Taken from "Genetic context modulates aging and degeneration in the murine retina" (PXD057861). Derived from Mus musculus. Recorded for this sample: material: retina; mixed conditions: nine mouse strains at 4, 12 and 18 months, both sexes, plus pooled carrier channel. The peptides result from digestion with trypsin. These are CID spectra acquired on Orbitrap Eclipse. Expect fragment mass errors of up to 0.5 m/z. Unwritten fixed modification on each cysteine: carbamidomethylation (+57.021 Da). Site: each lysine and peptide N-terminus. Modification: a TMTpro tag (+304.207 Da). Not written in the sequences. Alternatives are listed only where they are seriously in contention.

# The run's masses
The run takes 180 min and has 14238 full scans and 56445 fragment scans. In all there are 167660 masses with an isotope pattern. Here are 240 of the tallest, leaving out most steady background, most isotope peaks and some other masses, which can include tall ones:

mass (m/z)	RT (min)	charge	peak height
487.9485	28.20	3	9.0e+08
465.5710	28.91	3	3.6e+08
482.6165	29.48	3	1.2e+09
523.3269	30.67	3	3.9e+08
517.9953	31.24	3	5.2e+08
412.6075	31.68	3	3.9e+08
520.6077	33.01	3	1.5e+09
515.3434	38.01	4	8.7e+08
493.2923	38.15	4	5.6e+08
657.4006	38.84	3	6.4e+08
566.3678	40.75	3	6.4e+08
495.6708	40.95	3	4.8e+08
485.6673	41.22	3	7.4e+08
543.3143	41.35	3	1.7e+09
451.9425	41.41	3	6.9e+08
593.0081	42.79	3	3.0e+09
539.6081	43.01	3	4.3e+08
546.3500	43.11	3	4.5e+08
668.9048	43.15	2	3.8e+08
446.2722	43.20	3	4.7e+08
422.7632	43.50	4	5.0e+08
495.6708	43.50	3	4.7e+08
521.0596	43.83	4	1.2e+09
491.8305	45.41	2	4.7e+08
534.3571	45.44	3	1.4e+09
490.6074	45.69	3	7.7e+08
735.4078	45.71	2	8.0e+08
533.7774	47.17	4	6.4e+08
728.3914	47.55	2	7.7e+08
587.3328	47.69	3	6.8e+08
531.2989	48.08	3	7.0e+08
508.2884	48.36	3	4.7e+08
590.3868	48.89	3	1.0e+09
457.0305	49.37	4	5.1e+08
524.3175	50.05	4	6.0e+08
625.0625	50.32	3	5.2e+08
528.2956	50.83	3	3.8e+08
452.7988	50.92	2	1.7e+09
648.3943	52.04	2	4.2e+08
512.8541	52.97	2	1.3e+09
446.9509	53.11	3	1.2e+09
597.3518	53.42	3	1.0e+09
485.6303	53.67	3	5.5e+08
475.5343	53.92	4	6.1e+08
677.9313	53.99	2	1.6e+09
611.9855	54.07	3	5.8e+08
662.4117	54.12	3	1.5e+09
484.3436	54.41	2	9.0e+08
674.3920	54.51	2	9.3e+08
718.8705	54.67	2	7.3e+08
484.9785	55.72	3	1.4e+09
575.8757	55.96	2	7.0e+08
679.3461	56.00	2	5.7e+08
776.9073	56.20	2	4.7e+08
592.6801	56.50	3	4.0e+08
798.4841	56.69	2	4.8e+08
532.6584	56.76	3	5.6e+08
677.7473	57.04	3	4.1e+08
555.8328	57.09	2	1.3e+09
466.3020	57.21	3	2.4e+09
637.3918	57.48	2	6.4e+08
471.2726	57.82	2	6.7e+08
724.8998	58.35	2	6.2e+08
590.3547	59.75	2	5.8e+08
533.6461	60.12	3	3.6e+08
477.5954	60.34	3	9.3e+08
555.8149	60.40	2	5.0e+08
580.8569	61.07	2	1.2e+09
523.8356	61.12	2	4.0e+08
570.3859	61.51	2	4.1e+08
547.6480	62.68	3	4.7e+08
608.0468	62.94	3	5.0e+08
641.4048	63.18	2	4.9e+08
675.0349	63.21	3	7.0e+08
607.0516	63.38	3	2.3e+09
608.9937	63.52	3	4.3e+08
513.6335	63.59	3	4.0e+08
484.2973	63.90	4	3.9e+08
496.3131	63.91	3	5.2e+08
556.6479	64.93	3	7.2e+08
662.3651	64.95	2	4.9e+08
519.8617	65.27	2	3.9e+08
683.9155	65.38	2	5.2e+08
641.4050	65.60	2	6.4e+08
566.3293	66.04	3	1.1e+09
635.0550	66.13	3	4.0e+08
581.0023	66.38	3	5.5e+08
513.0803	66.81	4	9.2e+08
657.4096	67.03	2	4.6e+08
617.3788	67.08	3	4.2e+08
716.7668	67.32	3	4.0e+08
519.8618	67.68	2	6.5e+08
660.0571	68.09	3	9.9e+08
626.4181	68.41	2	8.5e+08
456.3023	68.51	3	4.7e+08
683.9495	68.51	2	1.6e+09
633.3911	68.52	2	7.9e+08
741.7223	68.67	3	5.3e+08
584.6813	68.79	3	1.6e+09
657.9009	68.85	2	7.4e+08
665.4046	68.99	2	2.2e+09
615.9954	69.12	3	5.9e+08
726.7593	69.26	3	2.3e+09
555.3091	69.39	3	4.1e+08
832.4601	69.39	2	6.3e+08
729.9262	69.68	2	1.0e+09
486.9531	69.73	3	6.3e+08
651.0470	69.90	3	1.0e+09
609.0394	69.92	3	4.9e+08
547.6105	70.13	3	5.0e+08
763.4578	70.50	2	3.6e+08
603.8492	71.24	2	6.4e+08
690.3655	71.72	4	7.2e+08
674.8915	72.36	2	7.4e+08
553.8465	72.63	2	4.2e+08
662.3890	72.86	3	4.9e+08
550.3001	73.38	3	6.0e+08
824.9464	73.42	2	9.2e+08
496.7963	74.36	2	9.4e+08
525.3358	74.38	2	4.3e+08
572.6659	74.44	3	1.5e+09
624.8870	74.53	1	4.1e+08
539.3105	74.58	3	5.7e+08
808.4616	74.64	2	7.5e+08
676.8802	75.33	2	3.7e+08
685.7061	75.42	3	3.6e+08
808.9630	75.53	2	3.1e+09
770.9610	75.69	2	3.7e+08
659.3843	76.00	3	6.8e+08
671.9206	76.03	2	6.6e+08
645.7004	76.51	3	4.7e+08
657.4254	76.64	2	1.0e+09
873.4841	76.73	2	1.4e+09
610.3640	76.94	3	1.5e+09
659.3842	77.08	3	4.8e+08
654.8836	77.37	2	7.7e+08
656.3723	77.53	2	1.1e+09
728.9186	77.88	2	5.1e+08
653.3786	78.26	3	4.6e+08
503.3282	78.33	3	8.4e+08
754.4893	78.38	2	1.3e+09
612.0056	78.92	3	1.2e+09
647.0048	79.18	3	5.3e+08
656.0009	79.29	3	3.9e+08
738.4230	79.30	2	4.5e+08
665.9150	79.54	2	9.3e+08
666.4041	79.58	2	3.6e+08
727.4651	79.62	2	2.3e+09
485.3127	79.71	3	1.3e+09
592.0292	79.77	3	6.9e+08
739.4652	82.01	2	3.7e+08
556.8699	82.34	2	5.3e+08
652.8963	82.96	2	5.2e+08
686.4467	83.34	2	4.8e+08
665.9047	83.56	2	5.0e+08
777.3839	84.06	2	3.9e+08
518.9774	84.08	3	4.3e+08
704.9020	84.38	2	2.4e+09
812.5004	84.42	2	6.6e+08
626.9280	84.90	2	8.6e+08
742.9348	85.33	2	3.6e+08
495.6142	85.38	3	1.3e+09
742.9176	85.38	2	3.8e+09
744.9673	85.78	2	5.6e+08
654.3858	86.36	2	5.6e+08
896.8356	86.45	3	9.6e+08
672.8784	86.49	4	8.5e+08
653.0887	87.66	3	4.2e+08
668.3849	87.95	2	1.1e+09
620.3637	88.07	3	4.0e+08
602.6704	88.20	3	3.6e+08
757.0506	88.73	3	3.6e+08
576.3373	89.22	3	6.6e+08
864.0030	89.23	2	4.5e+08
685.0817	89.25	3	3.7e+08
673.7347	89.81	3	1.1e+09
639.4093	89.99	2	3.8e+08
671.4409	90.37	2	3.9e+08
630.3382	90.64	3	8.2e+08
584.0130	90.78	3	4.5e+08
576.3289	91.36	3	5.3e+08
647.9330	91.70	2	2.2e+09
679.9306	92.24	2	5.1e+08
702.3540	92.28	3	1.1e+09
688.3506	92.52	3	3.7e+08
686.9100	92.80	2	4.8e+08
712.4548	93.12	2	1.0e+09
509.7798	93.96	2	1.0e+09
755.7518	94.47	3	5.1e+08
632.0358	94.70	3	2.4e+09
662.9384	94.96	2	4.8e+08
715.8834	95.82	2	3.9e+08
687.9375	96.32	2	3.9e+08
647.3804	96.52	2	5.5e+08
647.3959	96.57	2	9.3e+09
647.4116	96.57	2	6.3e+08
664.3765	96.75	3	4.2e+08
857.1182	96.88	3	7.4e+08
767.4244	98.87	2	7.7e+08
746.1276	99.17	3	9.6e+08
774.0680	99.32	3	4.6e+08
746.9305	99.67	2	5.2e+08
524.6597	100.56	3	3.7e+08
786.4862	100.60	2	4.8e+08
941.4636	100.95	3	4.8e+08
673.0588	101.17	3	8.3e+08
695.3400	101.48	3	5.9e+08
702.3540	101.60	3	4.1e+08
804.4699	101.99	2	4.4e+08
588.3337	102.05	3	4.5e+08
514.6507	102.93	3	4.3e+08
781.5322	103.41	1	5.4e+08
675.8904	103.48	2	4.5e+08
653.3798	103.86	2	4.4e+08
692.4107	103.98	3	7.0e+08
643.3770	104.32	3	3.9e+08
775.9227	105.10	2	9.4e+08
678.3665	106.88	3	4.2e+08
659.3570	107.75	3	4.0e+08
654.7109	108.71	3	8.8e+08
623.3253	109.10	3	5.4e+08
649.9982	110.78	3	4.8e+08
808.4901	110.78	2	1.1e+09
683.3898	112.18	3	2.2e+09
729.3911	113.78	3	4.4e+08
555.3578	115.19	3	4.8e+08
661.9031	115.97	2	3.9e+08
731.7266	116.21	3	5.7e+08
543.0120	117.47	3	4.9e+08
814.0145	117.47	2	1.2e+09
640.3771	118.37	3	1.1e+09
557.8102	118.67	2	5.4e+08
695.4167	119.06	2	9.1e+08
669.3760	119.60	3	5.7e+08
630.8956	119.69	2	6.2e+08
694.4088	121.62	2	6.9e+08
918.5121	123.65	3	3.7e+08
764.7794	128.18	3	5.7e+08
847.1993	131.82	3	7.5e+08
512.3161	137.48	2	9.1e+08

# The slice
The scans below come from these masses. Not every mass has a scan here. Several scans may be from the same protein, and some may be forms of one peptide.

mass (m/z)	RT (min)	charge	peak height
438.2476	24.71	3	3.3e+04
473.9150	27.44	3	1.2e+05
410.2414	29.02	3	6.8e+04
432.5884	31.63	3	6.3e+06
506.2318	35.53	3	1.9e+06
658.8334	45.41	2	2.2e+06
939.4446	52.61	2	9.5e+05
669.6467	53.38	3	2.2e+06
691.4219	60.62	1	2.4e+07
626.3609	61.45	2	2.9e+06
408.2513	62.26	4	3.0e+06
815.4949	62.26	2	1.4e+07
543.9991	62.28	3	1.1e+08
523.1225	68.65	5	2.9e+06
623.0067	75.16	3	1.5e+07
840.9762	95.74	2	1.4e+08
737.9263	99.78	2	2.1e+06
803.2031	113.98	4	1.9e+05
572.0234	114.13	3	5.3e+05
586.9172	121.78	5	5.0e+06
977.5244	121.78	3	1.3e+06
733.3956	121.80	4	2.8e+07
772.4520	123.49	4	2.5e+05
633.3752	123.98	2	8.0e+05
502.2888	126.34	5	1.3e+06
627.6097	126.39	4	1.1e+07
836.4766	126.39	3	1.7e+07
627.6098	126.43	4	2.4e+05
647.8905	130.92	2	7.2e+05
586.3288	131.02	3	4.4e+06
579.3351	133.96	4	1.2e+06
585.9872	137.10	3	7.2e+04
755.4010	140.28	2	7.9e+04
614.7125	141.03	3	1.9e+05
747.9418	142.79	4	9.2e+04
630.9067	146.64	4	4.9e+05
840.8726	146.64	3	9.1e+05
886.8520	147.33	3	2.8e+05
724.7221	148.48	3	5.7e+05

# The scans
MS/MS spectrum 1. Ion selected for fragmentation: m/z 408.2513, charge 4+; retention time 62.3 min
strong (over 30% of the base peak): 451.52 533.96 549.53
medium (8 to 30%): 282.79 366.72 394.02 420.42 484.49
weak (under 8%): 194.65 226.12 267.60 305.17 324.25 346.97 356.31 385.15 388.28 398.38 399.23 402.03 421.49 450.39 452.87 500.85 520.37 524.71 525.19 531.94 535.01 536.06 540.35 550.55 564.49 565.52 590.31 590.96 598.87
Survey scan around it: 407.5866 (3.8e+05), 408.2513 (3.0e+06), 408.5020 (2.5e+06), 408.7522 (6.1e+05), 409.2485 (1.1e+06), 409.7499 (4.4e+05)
Top hit: DLPEHAVLK
Estimated confidence: confident
Protein: Heterogeneous nuclear ribonucleoprotein U (Hnrnpu, Q8VEK3)
Identified fragments: 533.96 -> b7(2+) | 451.52 -> y1 | 549.53 -> y7(2+) | 366.72 -> y7(3+) | 420.42 -> b1 | 282.79 -> y2(2+) | 484.49 -> b6(2+) | 564.49 -> y2 | 565.52 -> y2 13C | 421.49 -> b1 13C

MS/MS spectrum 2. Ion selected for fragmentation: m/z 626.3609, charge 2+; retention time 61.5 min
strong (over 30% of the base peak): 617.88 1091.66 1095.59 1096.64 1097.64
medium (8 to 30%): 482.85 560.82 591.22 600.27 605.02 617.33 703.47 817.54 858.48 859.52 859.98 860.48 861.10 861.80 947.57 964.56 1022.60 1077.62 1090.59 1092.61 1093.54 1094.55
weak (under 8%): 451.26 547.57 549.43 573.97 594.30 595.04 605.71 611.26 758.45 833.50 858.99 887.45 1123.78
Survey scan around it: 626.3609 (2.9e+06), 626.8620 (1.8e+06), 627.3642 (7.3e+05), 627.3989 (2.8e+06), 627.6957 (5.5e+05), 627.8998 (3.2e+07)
Top hit: NQGVNFLR
Estimated confidence: confident
Protein: Charged multivesicular body protein 1B1 (Chmp1b1, Q99LU0)
Identified fragments: 1077.62 -> b7 | 817.54 -> b5 | 617.33 -> precursor-H2O(2+) | 964.56 -> b6 | 703.47 -> b4 | 947.57 -> b6-NH3 | 833.50 -> y7 | 549.43 -> y4 | 547.57 -> b2

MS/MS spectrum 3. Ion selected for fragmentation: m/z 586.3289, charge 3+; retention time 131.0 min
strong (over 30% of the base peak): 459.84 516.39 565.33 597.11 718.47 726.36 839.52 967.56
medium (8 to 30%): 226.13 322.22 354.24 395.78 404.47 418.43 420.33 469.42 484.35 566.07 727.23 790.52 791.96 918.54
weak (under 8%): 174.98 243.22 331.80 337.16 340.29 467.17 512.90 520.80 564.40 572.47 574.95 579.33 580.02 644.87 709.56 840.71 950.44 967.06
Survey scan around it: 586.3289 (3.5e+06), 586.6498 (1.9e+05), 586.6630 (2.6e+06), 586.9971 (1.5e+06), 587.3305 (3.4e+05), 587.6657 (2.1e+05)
Top hit: LFPQQLEQFFR
Estimated confidence: confident
Protein: Carbonic anhydrase 14 (Ca14, Q9WVT6)
Identified fragments: 565.33 -> b2 | 459.84 -> b5(2+) | 726.36 -> y5 | 516.39 -> b6(2+) | 839.52 -> y6 | 597.11 -> y9(2+) | 718.47 -> b9(2+) | 967.56 -> y7 | 395.78 -> b4(2+) | 918.54 -> b5 | 469.42 -> y3 | 322.22 -> y2 | 791.96 -> b10(2+) | 790.52 -> b4 | 418.43 -> b1 | 484.35 -> y7(2+) | 727.23 -> y5 13C | 420.33 -> y6(2+) | 644.87 -> b8(2+) | 579.33 -> y4-H2O | 840.71 -> y6 13C | 709.56 -> b9-H2O(2+)

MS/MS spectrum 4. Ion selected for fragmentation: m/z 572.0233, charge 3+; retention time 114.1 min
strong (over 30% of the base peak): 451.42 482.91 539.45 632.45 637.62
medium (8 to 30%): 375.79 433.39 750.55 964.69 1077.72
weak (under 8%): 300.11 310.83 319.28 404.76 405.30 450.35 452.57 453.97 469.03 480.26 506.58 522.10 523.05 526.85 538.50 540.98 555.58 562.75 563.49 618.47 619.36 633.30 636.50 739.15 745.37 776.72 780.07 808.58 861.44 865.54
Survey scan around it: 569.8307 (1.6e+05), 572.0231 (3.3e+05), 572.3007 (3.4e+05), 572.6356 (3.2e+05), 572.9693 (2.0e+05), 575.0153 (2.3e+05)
Top hit: VQLYGVLWK
Estimated confidence: confident
Protein: Pleckstrin homology domain-containing family D member 1 (Plekhd1, B2RPU2)
Identified fragments: 539.45 -> b7(2+) | 637.62 -> y2 | 482.91 -> b6(2+) | 451.42 -> y1 | 632.45 -> b8(2+) | 964.69 -> b6 | 1077.72 -> b7 | 375.79 -> y3(2+) | 750.55 -> y3 | 433.39 -> y1-H2O or b5(2+) | 865.54 -> b5 | 319.28 -> y2(2+) | 808.58 -> b4 | 404.76 -> b4(2+) | 452.57 -> y1 13C | 453.97 -> y5(2+)

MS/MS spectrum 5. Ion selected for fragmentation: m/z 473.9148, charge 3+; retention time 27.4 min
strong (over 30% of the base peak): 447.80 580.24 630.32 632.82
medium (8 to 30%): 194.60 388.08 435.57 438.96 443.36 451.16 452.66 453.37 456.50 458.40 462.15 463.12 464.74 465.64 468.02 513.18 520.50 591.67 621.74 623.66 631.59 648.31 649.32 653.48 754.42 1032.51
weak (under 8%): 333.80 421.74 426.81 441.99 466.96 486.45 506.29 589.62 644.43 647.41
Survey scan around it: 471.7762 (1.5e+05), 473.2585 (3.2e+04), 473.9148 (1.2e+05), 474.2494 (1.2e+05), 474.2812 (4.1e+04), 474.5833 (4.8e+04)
Top hit: SQAYYDGRR
Estimated confidence: fairly confident
Protein: Major prion protein (Prnp, P04925)
Identified fragments: 194.60 -> y3(2+) | 623.66 -> b8(2+) | 468.02 -> precursor-H2O(3+) | 1032.51 -> b6 | 451.16 -> y7(2+) | 649.32 -> y5-NH3 | 520.50 -> b2 | 388.08 -> y3 | 754.42 -> b4 | 648.31 -> y5-H2O | 333.80 -> y5(2+) | 441.99 -> y7-H2O(2+)

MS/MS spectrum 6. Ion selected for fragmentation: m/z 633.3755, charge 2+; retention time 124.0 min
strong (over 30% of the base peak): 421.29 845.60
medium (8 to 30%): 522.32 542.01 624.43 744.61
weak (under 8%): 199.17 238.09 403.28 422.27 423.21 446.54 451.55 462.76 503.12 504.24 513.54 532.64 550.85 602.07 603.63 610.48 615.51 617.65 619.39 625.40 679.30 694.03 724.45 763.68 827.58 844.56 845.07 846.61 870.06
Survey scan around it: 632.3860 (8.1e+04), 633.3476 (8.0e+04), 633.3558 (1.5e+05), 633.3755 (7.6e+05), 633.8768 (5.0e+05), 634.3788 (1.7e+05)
Top hit: LNVLTPTGF
Estimated confidence: leaning
Protein: Putative monooxygenase p33MONOX (P33monox, Q9DBN4), if the peptide is right
Identified fragments: 845.60 -> b5 | 421.29 -> y4 | 624.43 -> precursor-H2O(2+) | 522.32 -> y5 | 744.61 -> b4 | 846.61 -> b5 13C | 403.28 -> y4-H2O | 422.27 -> y4 13C

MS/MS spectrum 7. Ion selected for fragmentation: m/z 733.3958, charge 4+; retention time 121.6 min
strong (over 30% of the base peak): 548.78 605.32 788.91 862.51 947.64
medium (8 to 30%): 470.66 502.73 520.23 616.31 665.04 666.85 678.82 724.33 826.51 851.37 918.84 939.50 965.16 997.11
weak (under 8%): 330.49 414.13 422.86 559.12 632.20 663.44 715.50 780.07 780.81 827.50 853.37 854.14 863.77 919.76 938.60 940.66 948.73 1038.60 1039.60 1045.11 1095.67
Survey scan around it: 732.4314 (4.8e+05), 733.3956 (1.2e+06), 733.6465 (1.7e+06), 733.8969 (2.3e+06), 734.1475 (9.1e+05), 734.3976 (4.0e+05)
Top hit: ASEAYLVGLFEDTNLCAIHAK
Estimated confidence: confident
Protein: Histone H3.3 (H3-3a, P84244) (or a close relative)
Identified fragments: 724.33 -> y10(2+) | 678.82 -> b10(2+) | 918.84 -> y13(2+) | 939.50 -> b6 | 666.85 -> y9(2+) | 665.04 -> y15(3+) | 616.31 -> y8(2+) | 502.73 -> y6(2+) | 826.51 -> b5 or y5-NH3 | 851.37 -> b13(2+) | 330.49 -> y3(2+) | 559.12 -> y7(2+) | 940.66 -> b6 13C | 1038.60 -> b7 | 1095.67 -> b8 | 663.44 -> b4

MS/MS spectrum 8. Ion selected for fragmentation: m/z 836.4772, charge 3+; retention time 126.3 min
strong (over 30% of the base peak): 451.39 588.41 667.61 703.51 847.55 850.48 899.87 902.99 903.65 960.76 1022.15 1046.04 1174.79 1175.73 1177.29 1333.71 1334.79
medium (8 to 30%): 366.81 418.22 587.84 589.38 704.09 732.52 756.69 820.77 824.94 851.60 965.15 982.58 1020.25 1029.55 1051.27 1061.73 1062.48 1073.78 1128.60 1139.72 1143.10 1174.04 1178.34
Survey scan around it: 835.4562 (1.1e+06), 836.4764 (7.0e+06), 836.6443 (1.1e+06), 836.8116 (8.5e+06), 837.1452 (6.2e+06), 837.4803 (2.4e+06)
Top hit: LGLDFPNLPYLIDGSHK
Estimated confidence: confident
Protein: Glutathione S-transferase Mu 1 (Gstm1, P10649) (or a close relative)
Identified fragments: 1174.79 -> b8 | 1175.73 -> b8 13C | 667.61 -> y9(2+) | 850.48 -> b5 | 703.51 -> b4 | 1046.04 -> y16(2+) | 588.41 -> y2 | 451.39 -> y1 | 902.99 -> y13(2+) | 847.55 -> y5 | 1333.71 -> y9 | 732.52 -> y4 | 1029.55 -> b16(2+) | 1073.78 -> y7 | 851.60 -> b5 13C | 587.84 -> b8(2+) | 366.81 -> y4(2+) | 1061.73 -> b7 | 1020.25 -> b16-H2O(2+) | 589.38 -> y2 13C | 820.77 -> y12-H2O(2+)

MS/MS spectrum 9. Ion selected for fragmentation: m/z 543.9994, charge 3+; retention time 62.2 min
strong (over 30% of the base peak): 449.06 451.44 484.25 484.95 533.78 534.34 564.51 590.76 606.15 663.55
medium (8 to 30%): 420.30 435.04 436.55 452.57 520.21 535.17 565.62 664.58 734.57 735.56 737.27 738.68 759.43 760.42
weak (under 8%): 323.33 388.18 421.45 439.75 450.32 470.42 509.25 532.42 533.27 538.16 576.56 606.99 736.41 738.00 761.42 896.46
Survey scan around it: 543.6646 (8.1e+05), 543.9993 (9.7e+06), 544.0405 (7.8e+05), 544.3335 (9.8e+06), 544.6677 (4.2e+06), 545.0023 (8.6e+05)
The same neutral mass as scan 1, in a different charge state and at about the same time. Recurring here: that scan's b1, b6(2+), b7(2+), y1 and y2.
Top hit: DLPEHAVLK
Estimated confidence: confident
Protein: Heterogeneous nuclear ribonucleoprotein U (Hnrnpu, Q8VEK3)
Identified fragments: 449.06 -> b5(2+) | 484.25 -> b6(2+) | 564.51 -> y2 | 533.78 -> b7(2+) | 451.44 -> y1 | 590.76 -> b8(2+) | 663.55 -> y3 | 606.15 -> y8(2+) | 420.30 -> b1 | 565.62 -> y2 13C | 734.57 -> y4 | 664.58 -> y3 13C | 759.43 -> b4 | 436.55 -> y5(2+) | 452.57 -> y1 13C | 533.27 -> b2 | 538.16 -> precursor-H2O(3+) | 421.45 -> b1 13C | 896.46 -> b5

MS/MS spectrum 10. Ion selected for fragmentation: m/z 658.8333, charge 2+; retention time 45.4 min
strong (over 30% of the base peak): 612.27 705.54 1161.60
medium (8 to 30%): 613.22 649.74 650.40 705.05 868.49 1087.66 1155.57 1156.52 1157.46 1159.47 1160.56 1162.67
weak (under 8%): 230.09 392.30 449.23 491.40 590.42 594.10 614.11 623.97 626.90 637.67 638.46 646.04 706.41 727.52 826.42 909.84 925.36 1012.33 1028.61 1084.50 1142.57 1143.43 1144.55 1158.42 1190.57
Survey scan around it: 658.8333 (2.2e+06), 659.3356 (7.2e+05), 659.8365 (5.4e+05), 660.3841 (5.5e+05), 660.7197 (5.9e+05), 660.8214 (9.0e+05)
Top hit: SVVDYCNR
Estimated confidence: confident
Protein: Translocation protein SEC62 (Sec62, Q8BU14)
Identified fragments: 612.27 -> y4 | 705.54 -> b4 | 613.22 -> y4 13C | 649.74 -> precursor-H2O(2+) | 868.49 -> b5 | 491.40 -> b2 | 590.42 -> b3 | 826.42 -> y6 | 925.36 -> y7 | 1028.61 -> b6 | 1142.57 -> b7 | 392.30 -> b1 | 706.41 -> b4 13C | 1143.43 -> b7 13C | 449.23 -> y3

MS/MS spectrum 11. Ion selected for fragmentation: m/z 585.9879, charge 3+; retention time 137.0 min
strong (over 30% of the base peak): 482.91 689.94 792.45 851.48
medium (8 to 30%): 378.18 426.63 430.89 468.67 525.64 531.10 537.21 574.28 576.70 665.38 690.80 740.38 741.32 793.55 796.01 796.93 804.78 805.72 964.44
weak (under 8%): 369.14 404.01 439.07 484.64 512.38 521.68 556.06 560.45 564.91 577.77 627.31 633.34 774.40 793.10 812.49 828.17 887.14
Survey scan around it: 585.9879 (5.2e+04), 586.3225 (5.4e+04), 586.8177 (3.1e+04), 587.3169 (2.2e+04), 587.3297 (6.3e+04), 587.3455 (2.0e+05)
Top hit: LYVGNIPFGITEE
Estimated confidence: fairly confident
Protein: Splicing factor U2AF 65 kDa subunit (U2af2, P26369)
Identified fragments: 482.91 -> b6(2+) | 792.45 -> y7 | 689.94 -> b10(2+) | 851.48 -> b5 | 964.44 -> b6 | 796.01 -> b12-H2O(2+) | 740.38 -> b11(2+) | 378.18 -> y3 | 804.78 -> b12(2+) | 633.34 -> b9(2+) | 774.40 -> y7-H2O

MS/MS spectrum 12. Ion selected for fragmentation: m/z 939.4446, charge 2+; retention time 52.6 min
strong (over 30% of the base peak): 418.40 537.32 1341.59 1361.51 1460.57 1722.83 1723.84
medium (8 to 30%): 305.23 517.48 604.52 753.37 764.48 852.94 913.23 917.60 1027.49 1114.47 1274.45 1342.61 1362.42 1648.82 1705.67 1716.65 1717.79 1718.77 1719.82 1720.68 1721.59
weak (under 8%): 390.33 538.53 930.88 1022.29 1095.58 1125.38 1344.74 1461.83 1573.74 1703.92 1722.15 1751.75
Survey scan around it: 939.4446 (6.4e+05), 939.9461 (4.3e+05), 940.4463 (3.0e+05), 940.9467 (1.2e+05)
Top hit: LVSCSNCTDYQAR
Estimated confidence: confident
Protein: Serine--tRNA ligase, cytoplasmic (Sars1, P26638)
Identified fragments: 1341.59 -> b9 | 1361.51 -> y11 | 1460.57 -> y12 | 537.32 -> y4 | 418.40 -> b1 | 517.48 -> b2 | 1274.45 -> y10 | 1362.42 -> y11 13C | 1114.47 -> y9 | 604.52 -> b3 | 1027.49 -> y8 | 913.23 -> y7 | 764.48 -> b4 | 753.37 -> y6 | 1342.61 -> b9 13C | 390.33 -> a1 | 1703.92 -> b12 | 1125.38 -> b7

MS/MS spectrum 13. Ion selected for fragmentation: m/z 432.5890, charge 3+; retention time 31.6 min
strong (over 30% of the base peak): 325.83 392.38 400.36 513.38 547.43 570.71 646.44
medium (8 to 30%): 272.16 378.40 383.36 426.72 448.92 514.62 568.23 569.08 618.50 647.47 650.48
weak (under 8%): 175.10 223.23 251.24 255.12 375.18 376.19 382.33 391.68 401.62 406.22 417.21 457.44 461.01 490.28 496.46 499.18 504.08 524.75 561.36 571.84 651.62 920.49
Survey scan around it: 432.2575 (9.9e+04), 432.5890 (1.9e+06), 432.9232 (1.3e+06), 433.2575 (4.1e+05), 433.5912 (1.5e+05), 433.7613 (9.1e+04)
Top hit: AGGGVHIQPR
Estimated confidence: confident
Protein: NADH dehydrogenase [ubiquinone] 1 beta subcomplex subunit 2, mitochondrial (Ndufb2, Q9CPU2)
Identified fragments: 513.38 -> y4 | 325.83 -> y5(2+) | 392.38 -> b6(2+) | 646.44 -> b5 | 400.36 -> y3 | 547.43 -> b4 | 650.48 -> y5 | 647.47 -> b5 13C | 272.16 -> y2 | 426.72 -> precursor-H2O(3+) | 448.92 -> b7(2+) | 383.36 -> b6-H2O(2+) or y3-NH3 | 490.28 -> b3 | 651.62 -> y5 13C | 382.33 -> y3-H2O | 375.18 -> y6(2+) | 461.01 -> y9(2+) | 920.49 -> y9 | 175.10 -> y1 | 561.36 -> b9(2+) | 255.12 -> y2-NH3

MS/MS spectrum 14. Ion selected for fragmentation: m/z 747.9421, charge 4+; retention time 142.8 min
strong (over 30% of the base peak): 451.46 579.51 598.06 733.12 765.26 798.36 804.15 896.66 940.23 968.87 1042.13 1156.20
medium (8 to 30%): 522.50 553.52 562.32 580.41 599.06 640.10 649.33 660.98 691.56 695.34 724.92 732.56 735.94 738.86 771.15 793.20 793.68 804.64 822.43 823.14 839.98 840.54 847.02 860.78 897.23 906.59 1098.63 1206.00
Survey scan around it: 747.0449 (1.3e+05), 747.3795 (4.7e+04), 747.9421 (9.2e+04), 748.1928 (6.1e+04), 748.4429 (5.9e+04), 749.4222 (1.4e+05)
Top hit: ELKDLLQTELSGFLDVQK
Estimated confidence: confident
Protein: Protein S100-A1 (S100a1, P56565)
Identified fragments: 451.46 -> y1 | 579.51 -> y2 | 968.87 -> b12(2+) | 896.66 -> b10(2+) | 1156.20 -> b15(2+) | 940.23 -> b11(2+) | 1042.13 -> b13(2+) | 839.98 -> b9(2+) | 1206.00 -> b16(2+) | 771.15 -> y11(2+) | 660.98 -> b6(2+) | 793.68 -> y4 | 724.92 -> b7(2+) | 562.32 -> y2-NH3 | 906.59 -> y5 | 580.41 -> y2 13C | 1098.63 -> b14(2+)

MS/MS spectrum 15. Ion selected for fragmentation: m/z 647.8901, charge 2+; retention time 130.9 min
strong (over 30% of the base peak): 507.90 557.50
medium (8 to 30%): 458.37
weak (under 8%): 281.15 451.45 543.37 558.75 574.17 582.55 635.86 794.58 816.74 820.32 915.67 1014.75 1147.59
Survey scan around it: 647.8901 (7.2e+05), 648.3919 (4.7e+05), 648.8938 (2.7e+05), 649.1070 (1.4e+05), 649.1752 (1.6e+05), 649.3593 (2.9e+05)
Top hit: VAPPFVVVY
Estimated confidence: fairly confident
Protein: Cytochrome b-c1 complex subunit 8 (Uqcrq, Q9CQ69)
Identified fragments: 458.37 -> b2-NH3 | 1014.75 -> b7 | 915.67 -> b6 | 281.15 -> y2

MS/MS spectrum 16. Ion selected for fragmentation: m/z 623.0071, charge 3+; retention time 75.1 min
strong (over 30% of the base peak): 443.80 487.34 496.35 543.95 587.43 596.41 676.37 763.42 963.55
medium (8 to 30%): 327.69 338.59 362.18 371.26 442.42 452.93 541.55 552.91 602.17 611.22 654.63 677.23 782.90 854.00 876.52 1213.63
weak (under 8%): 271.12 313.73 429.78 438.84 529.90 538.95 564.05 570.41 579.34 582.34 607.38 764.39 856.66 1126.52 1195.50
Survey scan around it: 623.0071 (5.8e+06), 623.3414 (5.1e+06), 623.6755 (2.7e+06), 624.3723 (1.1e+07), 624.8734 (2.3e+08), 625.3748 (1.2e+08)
Top hit: HVISYSLSPFEQR
Estimated confidence: confident
Protein: Cytochrome b-c1 complex subunit 8 (Uqcrq, Q9CQ69)
Identified fragments: 543.95 -> b7-H2O(2+) | 596.41 -> b8(2+) | 763.42 -> y6 | 676.37 -> y5 | 487.34 -> b6-H2O(2+) | 587.43 -> b8-H2O(2+) | 496.35 -> b6(2+) | 963.55 -> y8 | 876.52 -> y7 | 541.55 -> b2 | 327.69 -> b3(2+) | 1213.63 -> y10 | 552.91 -> b7(2+) | 452.93 -> b5(2+) | 442.42 -> b1 | 371.26 -> b4(2+) | 654.63 -> b3 | 782.90 -> b11(2+) | 338.59 -> y5(2+) | 677.23 -> y5 13C | 764.39 -> y6 13C | 438.84 -> y7(2+) | 271.12 -> b2(2+) | 1126.52 -> y9 | 579.34 -> y4 | 564.05 -> y9(2+) | 607.38 -> y10(2+) | 429.78 -> y7-H2O(2+)

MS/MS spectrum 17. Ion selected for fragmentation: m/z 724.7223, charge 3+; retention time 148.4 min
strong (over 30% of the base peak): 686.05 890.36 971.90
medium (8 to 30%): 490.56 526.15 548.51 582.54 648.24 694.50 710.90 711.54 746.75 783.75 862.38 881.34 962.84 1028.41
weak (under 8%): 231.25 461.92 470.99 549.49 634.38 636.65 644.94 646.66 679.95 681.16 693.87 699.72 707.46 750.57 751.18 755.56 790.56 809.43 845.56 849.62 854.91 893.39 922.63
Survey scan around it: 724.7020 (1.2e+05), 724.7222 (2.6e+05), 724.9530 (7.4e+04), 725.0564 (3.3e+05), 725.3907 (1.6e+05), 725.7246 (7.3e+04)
Top hit: FQSAAIGALQEASEAYLV
Estimated confidence: fairly confident
Protein: Histone H3.3 (H3-3a, P84244) (or a close relative)
Identified fragments: 971.90 -> b16(2+) | 890.36 -> b15(2+) | 746.75 -> b12(2+) | 526.15 -> b8(2+) | 582.54 -> b9(2+) | 1028.41 -> b17(2+) | 490.56 -> b7(2+) | 710.90 -> b11(2+) | 881.34 -> y8 | 845.56 -> b14-H2O(2+) | 231.25 -> y2 | 922.63 -> b6 | 809.43 -> b5 | 646.66 -> b10(2+)

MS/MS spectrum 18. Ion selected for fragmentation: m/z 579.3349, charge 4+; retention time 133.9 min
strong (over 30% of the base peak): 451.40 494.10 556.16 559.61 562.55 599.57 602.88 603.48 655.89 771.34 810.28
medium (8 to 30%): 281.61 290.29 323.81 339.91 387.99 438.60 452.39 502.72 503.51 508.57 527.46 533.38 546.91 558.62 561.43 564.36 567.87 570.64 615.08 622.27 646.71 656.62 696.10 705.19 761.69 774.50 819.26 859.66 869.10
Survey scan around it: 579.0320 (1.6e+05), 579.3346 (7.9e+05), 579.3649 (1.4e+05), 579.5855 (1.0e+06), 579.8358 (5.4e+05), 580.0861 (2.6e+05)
Relative to scan 14, the neutral mass is about 674.43 Da lighter. Recurring here: scan 14's y1 and y11(2+). Moved by the same mass, divided by the ion's charge: scan 14's b10(2+) to 559.61 (b7(2+) here), b11(2+) to 602.88 (b8(2+) here), b13(2+) to 705.19 (b10(2+) here), b14(2+) to 761.69 (b11(2+) here), b15(2+) to 819.26 (b12(2+) here).
Top hit: DLLQTELSGFLDVQK
Estimated confidence: confident
Protein: Protein S100-A1 (S100a1, P56565)
Identified fragments: 810.28 -> b12-H2O(2+) | 556.16 -> y7(2+) | 451.40 -> y1 | 655.89 -> y9(2+) | 559.61 -> b7(2+) | 599.57 -> y8(2+) | 771.34 -> y11(2+) | 602.88 -> b8(2+) | 290.29 -> y2(2+) | 705.19 -> b10(2+) | 561.43 -> y2-H2O | 761.69 -> b11(2+) | 819.26 -> b12(2+) | 859.66 -> b13-H2O(2+) | 696.10 -> b10-H2O(2+) | 533.38 -> b2 | 774.50 -> b4 | 527.46 -> y6(2+) | 452.39 -> y1 13C | 339.91 -> y3(2+)

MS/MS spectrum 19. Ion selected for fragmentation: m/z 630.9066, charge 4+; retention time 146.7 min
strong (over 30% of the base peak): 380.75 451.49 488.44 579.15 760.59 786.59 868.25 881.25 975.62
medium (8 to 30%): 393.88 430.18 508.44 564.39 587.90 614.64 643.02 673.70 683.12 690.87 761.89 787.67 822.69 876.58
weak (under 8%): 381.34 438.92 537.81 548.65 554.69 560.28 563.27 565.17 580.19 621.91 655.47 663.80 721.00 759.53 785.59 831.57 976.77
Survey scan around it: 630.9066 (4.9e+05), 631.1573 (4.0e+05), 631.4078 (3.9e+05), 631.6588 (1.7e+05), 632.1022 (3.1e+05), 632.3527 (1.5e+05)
Top hit: LAAIIPDPVVAPSIVPVLK
Estimated confidence: confident
Protein: Cleavage stimulation factor subunit 3 (Cstf3, Q99LI7)
Identified fragments: 786.59 -> b5 | 868.25 -> y14(2+) | 760.59 -> y4 | 579.15 -> y8(2+) | 881.25 -> b15(2+) | 451.49 -> y1 | 393.88 -> b5(2+) | 673.70 -> b4 | 564.39 -> y2 | 761.89 -> y12(2+) | 822.69 -> b14-H2O(2+) | 614.64 -> y9(2+) | 787.67 -> b5 13C | 683.12 -> b11(2+) | 831.57 -> b14(2+) | 560.28 -> b3

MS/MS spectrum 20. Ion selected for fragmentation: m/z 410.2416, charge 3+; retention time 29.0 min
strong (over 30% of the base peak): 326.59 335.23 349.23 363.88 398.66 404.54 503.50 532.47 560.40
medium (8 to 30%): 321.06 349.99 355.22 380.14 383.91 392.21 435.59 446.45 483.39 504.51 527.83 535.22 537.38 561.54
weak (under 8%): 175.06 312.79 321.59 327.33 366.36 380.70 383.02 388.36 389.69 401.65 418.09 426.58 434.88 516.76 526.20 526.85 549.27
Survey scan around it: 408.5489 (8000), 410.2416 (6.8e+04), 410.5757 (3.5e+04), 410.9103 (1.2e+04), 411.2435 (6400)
Top hit: INHGGSLAR
Estimated confidence: confident
Protein: FRY like transcription coactivator (Fryl, F8VQ05)
Identified fragments: 404.54 -> precursor-H2O(3+) | 560.40 -> y6 | 532.47 -> b2 | 335.23 -> b3(2+) | 363.88 -> b4(2+) | 349.23 -> y7(2+) | 503.50 -> y5 | 392.21 -> b5(2+) | 483.39 -> b7-H2O(2+) | 446.45 -> y4 | 561.54 -> y6 13C | 527.83 -> b8(2+)

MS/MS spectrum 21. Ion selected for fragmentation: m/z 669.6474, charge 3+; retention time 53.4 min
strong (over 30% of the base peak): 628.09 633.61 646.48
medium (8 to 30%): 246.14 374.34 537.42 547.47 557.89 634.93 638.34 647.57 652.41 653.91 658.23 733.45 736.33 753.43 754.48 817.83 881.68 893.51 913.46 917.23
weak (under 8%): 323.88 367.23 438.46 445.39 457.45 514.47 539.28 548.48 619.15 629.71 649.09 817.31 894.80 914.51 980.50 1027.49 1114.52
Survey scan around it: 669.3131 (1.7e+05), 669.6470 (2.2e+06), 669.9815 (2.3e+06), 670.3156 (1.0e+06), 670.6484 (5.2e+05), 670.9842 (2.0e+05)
Against scan 12, the neutral mass is about 129.05 Da heavier. The peaks in common include that scan's y4, y6, y7, y8 and y9. Shifted by that mass: that scan's b1 to 547.47 (b2 here), b2 to 646.48 (b3 here), b3 to 733.45 (b4 here), b4 to 893.51 (b5 here).
Top hit: ELVSCSNCTDYQAR
Estimated confidence: confident
Protein: Serine--tRNA ligase, cytoplasmic (Sars1, P26638)
Identified fragments: 628.09 -> b8(2+) | 646.48 -> b3 | 917.23 -> b13(2+) | 753.43 -> y6 | 652.41 -> y5 | 913.46 -> y7 | 733.45 -> b4 | 647.57 -> b3 13C | 754.48 -> y6 13C | 374.34 -> y3 | 537.42 -> y4 | 817.83 -> b11(2+) | 557.89 -> y9(2+) | 246.14 -> y2 | 547.47 -> b2 | 893.51 -> b5 | 881.68 -> b12(2+) | 914.51 -> y7 13C | 514.47 -> y8(2+) | 980.50 -> b6 | 1114.52 -> y9 | 1027.49 -> y8 | 457.45 -> y7(2+) | 323.88 -> b3(2+)

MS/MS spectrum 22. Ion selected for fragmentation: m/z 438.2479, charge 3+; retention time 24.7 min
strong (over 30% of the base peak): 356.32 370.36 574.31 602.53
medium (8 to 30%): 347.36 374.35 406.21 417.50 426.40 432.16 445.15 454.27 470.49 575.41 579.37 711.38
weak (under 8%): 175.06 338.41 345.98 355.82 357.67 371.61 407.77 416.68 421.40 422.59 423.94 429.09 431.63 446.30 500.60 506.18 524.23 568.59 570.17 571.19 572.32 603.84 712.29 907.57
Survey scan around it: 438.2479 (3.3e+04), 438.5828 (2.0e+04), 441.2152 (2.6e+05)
Top hit: TPVHEAAQR
Estimated confidence: confident
Protein: Ankyrin repeat and SOCS box protein 13 (Asb13, Q8VBX0)
Identified fragments: 356.32 -> y6(2+) | 602.53 -> b3 | 574.31 -> y5 | 370.36 -> b4(2+) | 445.15 -> y4 | 711.38 -> y6 | 406.21 -> b1 | 347.36 -> y6-H2O(2+) | 374.35 -> y3 | 575.41 -> y5 13C | 470.49 -> b6(2+) | 454.27 -> y8(2+) | 907.57 -> y8 | 570.17 -> b8(2+) | 446.30 -> y4 13C | 175.06 -> y1 | 712.29 -> y6 13C

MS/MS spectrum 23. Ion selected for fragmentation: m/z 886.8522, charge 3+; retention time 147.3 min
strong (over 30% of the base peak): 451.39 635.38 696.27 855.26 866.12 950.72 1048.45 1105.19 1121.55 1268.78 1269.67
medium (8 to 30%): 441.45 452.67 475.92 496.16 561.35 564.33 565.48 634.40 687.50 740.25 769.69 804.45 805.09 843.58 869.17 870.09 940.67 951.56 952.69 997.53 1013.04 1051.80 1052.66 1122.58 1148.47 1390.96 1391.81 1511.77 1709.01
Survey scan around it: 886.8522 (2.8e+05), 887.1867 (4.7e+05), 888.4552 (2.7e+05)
Top hit: LFVQSEIFPLETPAFAIK
Estimated confidence: fairly confident
Protein: GMP synthase [glutamine-hydrolyzing] (Gmps, Q3THK7)
Identified fragments: 950.72 -> y6 | 855.26 -> b12(2+) | 1268.78 -> b8 | 1048.45 -> b16(2+) | 696.27 -> y10(2+) | 451.39 -> y1 | 1121.55 -> y17(2+) or b7 | 635.38 -> y3 | 1013.04 -> b15(2+) | 951.56 -> y6 13C | 769.69 -> y11(2+) | 1051.80 -> y7 | 475.92 -> y6(2+) | 564.33 -> y2 | 804.45 -> b11(2+) | 561.35 -> b7(2+) | 740.25 -> b10(2+) | 1052.66 -> y7 13C | 1391.81 -> y10 13C | 1390.96 -> y10 | 1709.01 -> b12

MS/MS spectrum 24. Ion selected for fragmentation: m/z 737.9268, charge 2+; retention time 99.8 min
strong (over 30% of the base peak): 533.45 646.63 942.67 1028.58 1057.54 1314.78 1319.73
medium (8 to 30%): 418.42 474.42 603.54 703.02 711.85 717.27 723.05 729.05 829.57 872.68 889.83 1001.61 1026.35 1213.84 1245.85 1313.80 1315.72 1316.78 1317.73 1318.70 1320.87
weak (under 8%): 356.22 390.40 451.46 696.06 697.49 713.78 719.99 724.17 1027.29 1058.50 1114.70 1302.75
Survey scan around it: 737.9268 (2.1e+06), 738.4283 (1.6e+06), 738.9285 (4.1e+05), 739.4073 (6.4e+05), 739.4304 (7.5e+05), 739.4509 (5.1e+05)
Top hit: LDLPEELVSR
Estimated confidence: confident
Protein: GMP synthase [glutamine-hydrolyzing] (Gmps, Q3THK7)
Identified fragments: 942.67 -> y8 | 533.45 -> b2 | 646.63 -> b3 | 1057.54 -> y9 | 829.57 -> y7 | 729.05 -> precursor-H2O(2+) | 1001.61 -> b6 | 603.54 -> y5 | 872.68 -> b5 | 474.42 -> y4 | 418.42 -> b1 | 1213.84 -> b8 | 1114.70 -> b7 | 1058.50 -> y9 13C | 390.40 -> a1

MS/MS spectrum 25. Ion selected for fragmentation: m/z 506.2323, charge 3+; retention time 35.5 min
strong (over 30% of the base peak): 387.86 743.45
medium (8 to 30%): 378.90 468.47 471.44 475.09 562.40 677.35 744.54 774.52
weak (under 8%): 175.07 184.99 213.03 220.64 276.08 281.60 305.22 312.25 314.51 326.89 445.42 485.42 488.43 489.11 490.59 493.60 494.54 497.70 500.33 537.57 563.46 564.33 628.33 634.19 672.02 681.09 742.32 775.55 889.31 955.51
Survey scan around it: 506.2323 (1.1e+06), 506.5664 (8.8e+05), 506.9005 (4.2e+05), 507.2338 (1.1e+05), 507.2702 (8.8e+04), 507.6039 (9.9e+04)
Top hit: YCDPDSYHR
Estimated confidence: confident
Protein: Splicing factor U2AF 65 kDa subunit (U2af2, P26369)
Identified fragments: 387.86 -> y6(2+) | 743.45 -> b3 | 774.52 -> y6 | 378.90 -> y6-H2O(2+) | 468.47 -> b1 | 562.40 -> y4 | 744.54 -> b3 13C | 677.35 -> y5 | 672.02 -> b8(2+) | 628.33 -> b2 | 312.25 -> y2 | 445.42 -> y7(2+) | 955.51 -> b5 | 775.55 -> y6 13C | 500.33 -> precursor-H2O(3+) | 563.46 -> y4 13C

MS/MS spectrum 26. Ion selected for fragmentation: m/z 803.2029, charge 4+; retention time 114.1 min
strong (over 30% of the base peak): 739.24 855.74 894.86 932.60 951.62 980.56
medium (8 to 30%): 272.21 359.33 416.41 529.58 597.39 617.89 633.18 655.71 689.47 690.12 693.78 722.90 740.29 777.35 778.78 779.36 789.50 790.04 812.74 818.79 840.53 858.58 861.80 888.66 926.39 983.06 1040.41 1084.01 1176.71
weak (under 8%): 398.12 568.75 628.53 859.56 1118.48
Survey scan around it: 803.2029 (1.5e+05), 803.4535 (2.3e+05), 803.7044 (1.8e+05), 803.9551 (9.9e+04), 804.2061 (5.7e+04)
Top hit: KGGGTALAIVTSGELDSSVTEVLGSPR
Estimated confidence: confident
Protein: Transcription factor Sp4 (Sp4, Q62445)
Identified fragments: 739.24 -> b10(2+) | 926.39 -> b14(2+) | 689.47 -> b9(2+) | 416.41 -> y4 | 359.33 -> y3 | 633.18 -> b8(2+) | 529.58 -> y5 | 789.50 -> b11(2+) | 1040.41 -> b16(2+) | 1084.01 -> b17(2+) | 858.58 -> y8 | 861.80 -> b13(2+) | 1176.71 -> b19(2+) or b7-NH3 | 597.39 -> b7(2+) | 840.53 -> y8-H2O | 983.06 -> b15(2+) | 272.21 -> y2 | 628.53 -> y6 | 398.12 -> b2(2+) | 859.56 -> y8 13C | 1118.48 -> b18-H2O(2+)

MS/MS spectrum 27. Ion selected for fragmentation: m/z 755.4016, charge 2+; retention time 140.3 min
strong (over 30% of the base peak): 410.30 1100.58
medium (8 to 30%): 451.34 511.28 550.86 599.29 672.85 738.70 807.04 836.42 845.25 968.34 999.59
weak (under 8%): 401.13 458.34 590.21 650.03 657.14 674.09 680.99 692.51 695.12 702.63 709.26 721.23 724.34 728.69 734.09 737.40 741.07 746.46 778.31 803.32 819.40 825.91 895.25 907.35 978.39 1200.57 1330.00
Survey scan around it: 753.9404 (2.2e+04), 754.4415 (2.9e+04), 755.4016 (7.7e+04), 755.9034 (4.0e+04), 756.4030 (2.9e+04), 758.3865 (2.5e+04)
Top hit: GYTPIYTPFF
Estimated confidence: leaning
Protein: Serine--tRNA ligase, cytoplasmic (Sars1, P26638), if the peptide is right
Identified fragments: 1100.58 -> b7 | 410.30 -> y3 | 999.59 -> b6 | 836.42 -> b5 | 511.28 -> y4 | 746.46 -> precursor-H2O(2+)

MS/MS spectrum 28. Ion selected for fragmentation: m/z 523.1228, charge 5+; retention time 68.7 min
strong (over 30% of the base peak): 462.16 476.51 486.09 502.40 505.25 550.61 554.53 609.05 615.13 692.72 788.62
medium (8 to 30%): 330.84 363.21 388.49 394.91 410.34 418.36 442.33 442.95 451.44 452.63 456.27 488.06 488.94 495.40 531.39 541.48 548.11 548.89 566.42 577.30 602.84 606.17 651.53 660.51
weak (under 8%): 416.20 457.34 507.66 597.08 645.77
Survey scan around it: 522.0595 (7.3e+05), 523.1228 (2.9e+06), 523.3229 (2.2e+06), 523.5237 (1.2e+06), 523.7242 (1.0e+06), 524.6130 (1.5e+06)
Top hit: LLEQYKEESKK
Estimated confidence: confident
Protein: Heterogeneous nuclear ribonucleoprotein U (Hnrnpu, Q8VEK3)
Identified fragments: 486.09 -> y3(2+) | 615.13 -> y5(2+) | 554.53 -> y6(3+) | 550.61 -> y4(2+) | 476.51 -> b5(2+) | 692.72 -> b6(2+) | 609.05 -> y7(3+) | 788.62 -> b4 | 451.44 -> y1 | 418.36 -> b1 | 660.51 -> b3 | 531.39 -> b2

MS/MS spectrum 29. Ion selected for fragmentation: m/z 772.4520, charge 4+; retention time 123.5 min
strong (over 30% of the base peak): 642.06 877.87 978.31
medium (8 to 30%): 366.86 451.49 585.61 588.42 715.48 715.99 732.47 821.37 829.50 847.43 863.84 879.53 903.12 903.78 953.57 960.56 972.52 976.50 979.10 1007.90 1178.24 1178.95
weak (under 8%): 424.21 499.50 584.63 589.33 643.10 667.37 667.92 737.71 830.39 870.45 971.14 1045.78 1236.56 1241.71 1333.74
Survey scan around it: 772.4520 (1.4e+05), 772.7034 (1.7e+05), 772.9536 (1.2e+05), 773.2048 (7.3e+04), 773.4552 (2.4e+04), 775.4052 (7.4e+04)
Relative to scan 8, the neutral mass is about 579.37 Da heavier. The peaks in common include scan 8's y2, y4, y4(2+), y5, y9, y9(2+), y13(2+) and y16(2+). Shifted by that mass, divided by the ion's charge: scan 8's b8(2+) to 877.87 (b10(2+) here).
Top hit: FKLGLDFPNLPYLIDGSHK
Estimated confidence: confident
Protein: Glutathione S-transferase Mu 1 (Gstm1, P10649) (or a close relative)
Identified fragments: 877.87 -> b10(2+) | 642.06 -> b6(2+) | 903.12 -> y13(2+) | 1007.90 -> b12(2+) | 847.43 -> y5 | 451.49 -> y1 | 960.56 -> y6 | 1178.24 -> b15(2+) | 829.50 -> y12(2+) or y5-H2O | 732.47 -> y4 | 366.86 -> y4(2+) | 879.53 -> y18(3+) or b18(3+) | 588.42 -> y2 | 667.37 -> y9(2+) | 1333.74 -> y9 | 499.50 -> b3(2+) | 584.63 -> b5(2+) | 1045.78 -> y16(2+)

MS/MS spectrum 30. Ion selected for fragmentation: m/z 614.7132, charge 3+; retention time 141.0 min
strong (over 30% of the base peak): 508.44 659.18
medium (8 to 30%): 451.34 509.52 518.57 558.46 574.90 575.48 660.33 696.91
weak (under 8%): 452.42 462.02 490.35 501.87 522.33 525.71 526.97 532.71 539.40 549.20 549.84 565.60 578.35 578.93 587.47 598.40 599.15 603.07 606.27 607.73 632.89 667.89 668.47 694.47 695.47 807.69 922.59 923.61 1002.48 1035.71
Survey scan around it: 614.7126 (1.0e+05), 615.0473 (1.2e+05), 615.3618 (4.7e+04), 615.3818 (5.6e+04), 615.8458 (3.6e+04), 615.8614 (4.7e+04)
Top hit: EIIFDLLSVGK
Estimated confidence: confident
Protein: FRY like transcription coactivator (Fryl, F8VQ05)
Identified fragments: 659.18 -> b9-H2O(2+) | 508.44 -> y2 | 518.57 -> y7(2+) or b6(2+) | 451.34 -> y1 | 509.52 -> y2 13C | 574.90 -> b7(2+) | 667.89 -> b9(2+) | 922.59 -> b5 | 694.47 -> y4 | 923.61 -> b5 13C | 452.42 -> y1 13C | 695.47 -> y4 13C | 490.35 -> y2-H2O

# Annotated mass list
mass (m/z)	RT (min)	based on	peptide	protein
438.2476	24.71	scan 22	TPVHEAAQR	Asb13
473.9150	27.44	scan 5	SQAYYDGRR	Prnp
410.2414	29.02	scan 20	INHGGSLAR	Fryl
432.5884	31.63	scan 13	AGGGVHIQPR	Ndufb2
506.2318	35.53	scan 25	YCDPDSYHR	U2af2
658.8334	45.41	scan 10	SVVDYCNR	Sec62
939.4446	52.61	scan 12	LVSCSNCTDYQAR	Sars1
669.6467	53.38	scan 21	ELVSCSNCTDYQAR	Sars1
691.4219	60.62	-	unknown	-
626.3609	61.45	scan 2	NQGVNFLR	Chmp1b1
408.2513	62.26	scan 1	DLPEHAVLK	Hnrnpu
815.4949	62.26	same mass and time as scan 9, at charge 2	DLPEHAVLK	Hnrnpu
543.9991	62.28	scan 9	DLPEHAVLK	Hnrnpu
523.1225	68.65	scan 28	LLEQYKEESKK	Hnrnpu
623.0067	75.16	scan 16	HVISYSLSPFEQR	Uqcrq
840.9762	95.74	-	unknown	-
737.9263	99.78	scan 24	LDLPEELVSR	Gmps
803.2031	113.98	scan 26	KGGGTALAIVTSGELDSSVTEVLGSPR	Sp4
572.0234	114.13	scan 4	VQLYGVLWK	Plekhd1
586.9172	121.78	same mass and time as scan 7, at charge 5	ASEAYLVGLFEDTNLCAIHAK	H3-3a (or a close relative)
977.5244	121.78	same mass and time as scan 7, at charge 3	ASEAYLVGLFEDTNLCAIHAK	H3-3a (or a close relative)
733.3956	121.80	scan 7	ASEAYLVGLFEDTNLCAIHAK	H3-3a (or a close relative)
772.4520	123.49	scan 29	FKLGLDFPNLPYLIDGSHK	Gstm1 (or a close relative)
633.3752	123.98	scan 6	LNVLTPTGF (uncertain)	P33monox, if the peptide is right
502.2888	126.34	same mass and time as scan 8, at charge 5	LGLDFPNLPYLIDGSHK	Gstm1 (or a close relative)
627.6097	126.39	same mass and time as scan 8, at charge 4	LGLDFPNLPYLIDGSHK	Gstm1 (or a close relative)
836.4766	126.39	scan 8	LGLDFPNLPYLIDGSHK	Gstm1 (or a close relative)
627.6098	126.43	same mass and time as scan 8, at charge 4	LGLDFPNLPYLIDGSHK	Gstm1 (or a close relative)
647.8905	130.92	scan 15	VAPPFVVVY	Uqcrq
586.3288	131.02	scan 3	LFPQQLEQFFR	Ca14
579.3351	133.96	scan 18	DLLQTELSGFLDVQK	S100a1
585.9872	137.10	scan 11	LYVGNIPFGITEE	U2af2
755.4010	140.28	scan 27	GYTPIYTPFF (uncertain)	Sars1, if the peptide is right
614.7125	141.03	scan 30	EIIFDLLSVGK	Fryl
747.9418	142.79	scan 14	ELKDLLQTELSGFLDVQK	S100a1
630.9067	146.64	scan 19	LAAIIPDPVVAPSIVPVLK	Cstf3
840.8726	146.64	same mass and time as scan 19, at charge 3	LAAIIPDPVVAPSIVPVLK	Cstf3
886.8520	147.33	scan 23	LFVQSEIFPLETPAFAIK	Gmps
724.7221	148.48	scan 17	FQSAAIGALQEASEAYLV	H3-3a (or a close relative)

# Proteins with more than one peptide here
- Scans 1, 9 and 28: 2 peptides of Heterogeneous nuclear ribonucleoprotein U (Hnrnpu, Q8VEK3). These scans cover residues 603-611 and 641-651 of its 800 residues.
- Scans 7 and 17: 2 peptides of Histone H3.3 (H3-3a, P84244). These scans cover residues 85-116 of its 136 residues. Each could also come from a close relative.
- Scans 8 and 29: 2 peptides of Glutathione S-transferase Mu 1 (Gstm1, P10649). These scans cover residues 51-69 of its 218 residues. Each could also come from a close relative.
- Scans 11 and 25: 2 peptides of Splicing factor U2AF 65 kDa subunit (U2af2, P26369). These scans cover residues 151-163 and 463-471 of its 475 residues.
- Scans 12 and 21: 2 peptides of Serine--tRNA ligase, cytoplasmic (Sars1, P26638). These scans cover residues 391-404 of its 512 residues. Scan 27 may belong here too.
- Scans 14 and 18: 2 peptides of Protein S100-A1 (S100a1, P56565). These scans cover residues 33-50 of its 94 residues.
- Scans 15 and 16: 2 peptides of Cytochrome b-c1 complex subunit 8 (Uqcrq, Q9CQ69). These scans cover residues 13-25 and 49-57 of its 82 residues.
- Scans 20 and 30: 2 peptides of FRY like transcription coactivator (Fryl, F8VQ05). These scans cover residues 425-435 and 1968-1976 of its 3007 residues.
- Scans 23 and 24: 2 peptides of GMP synthase [glutamine-hydrolyzing] (Gmps, Q3THK7). These scans cover residues 48-65 and 426-435 of its 693 residues.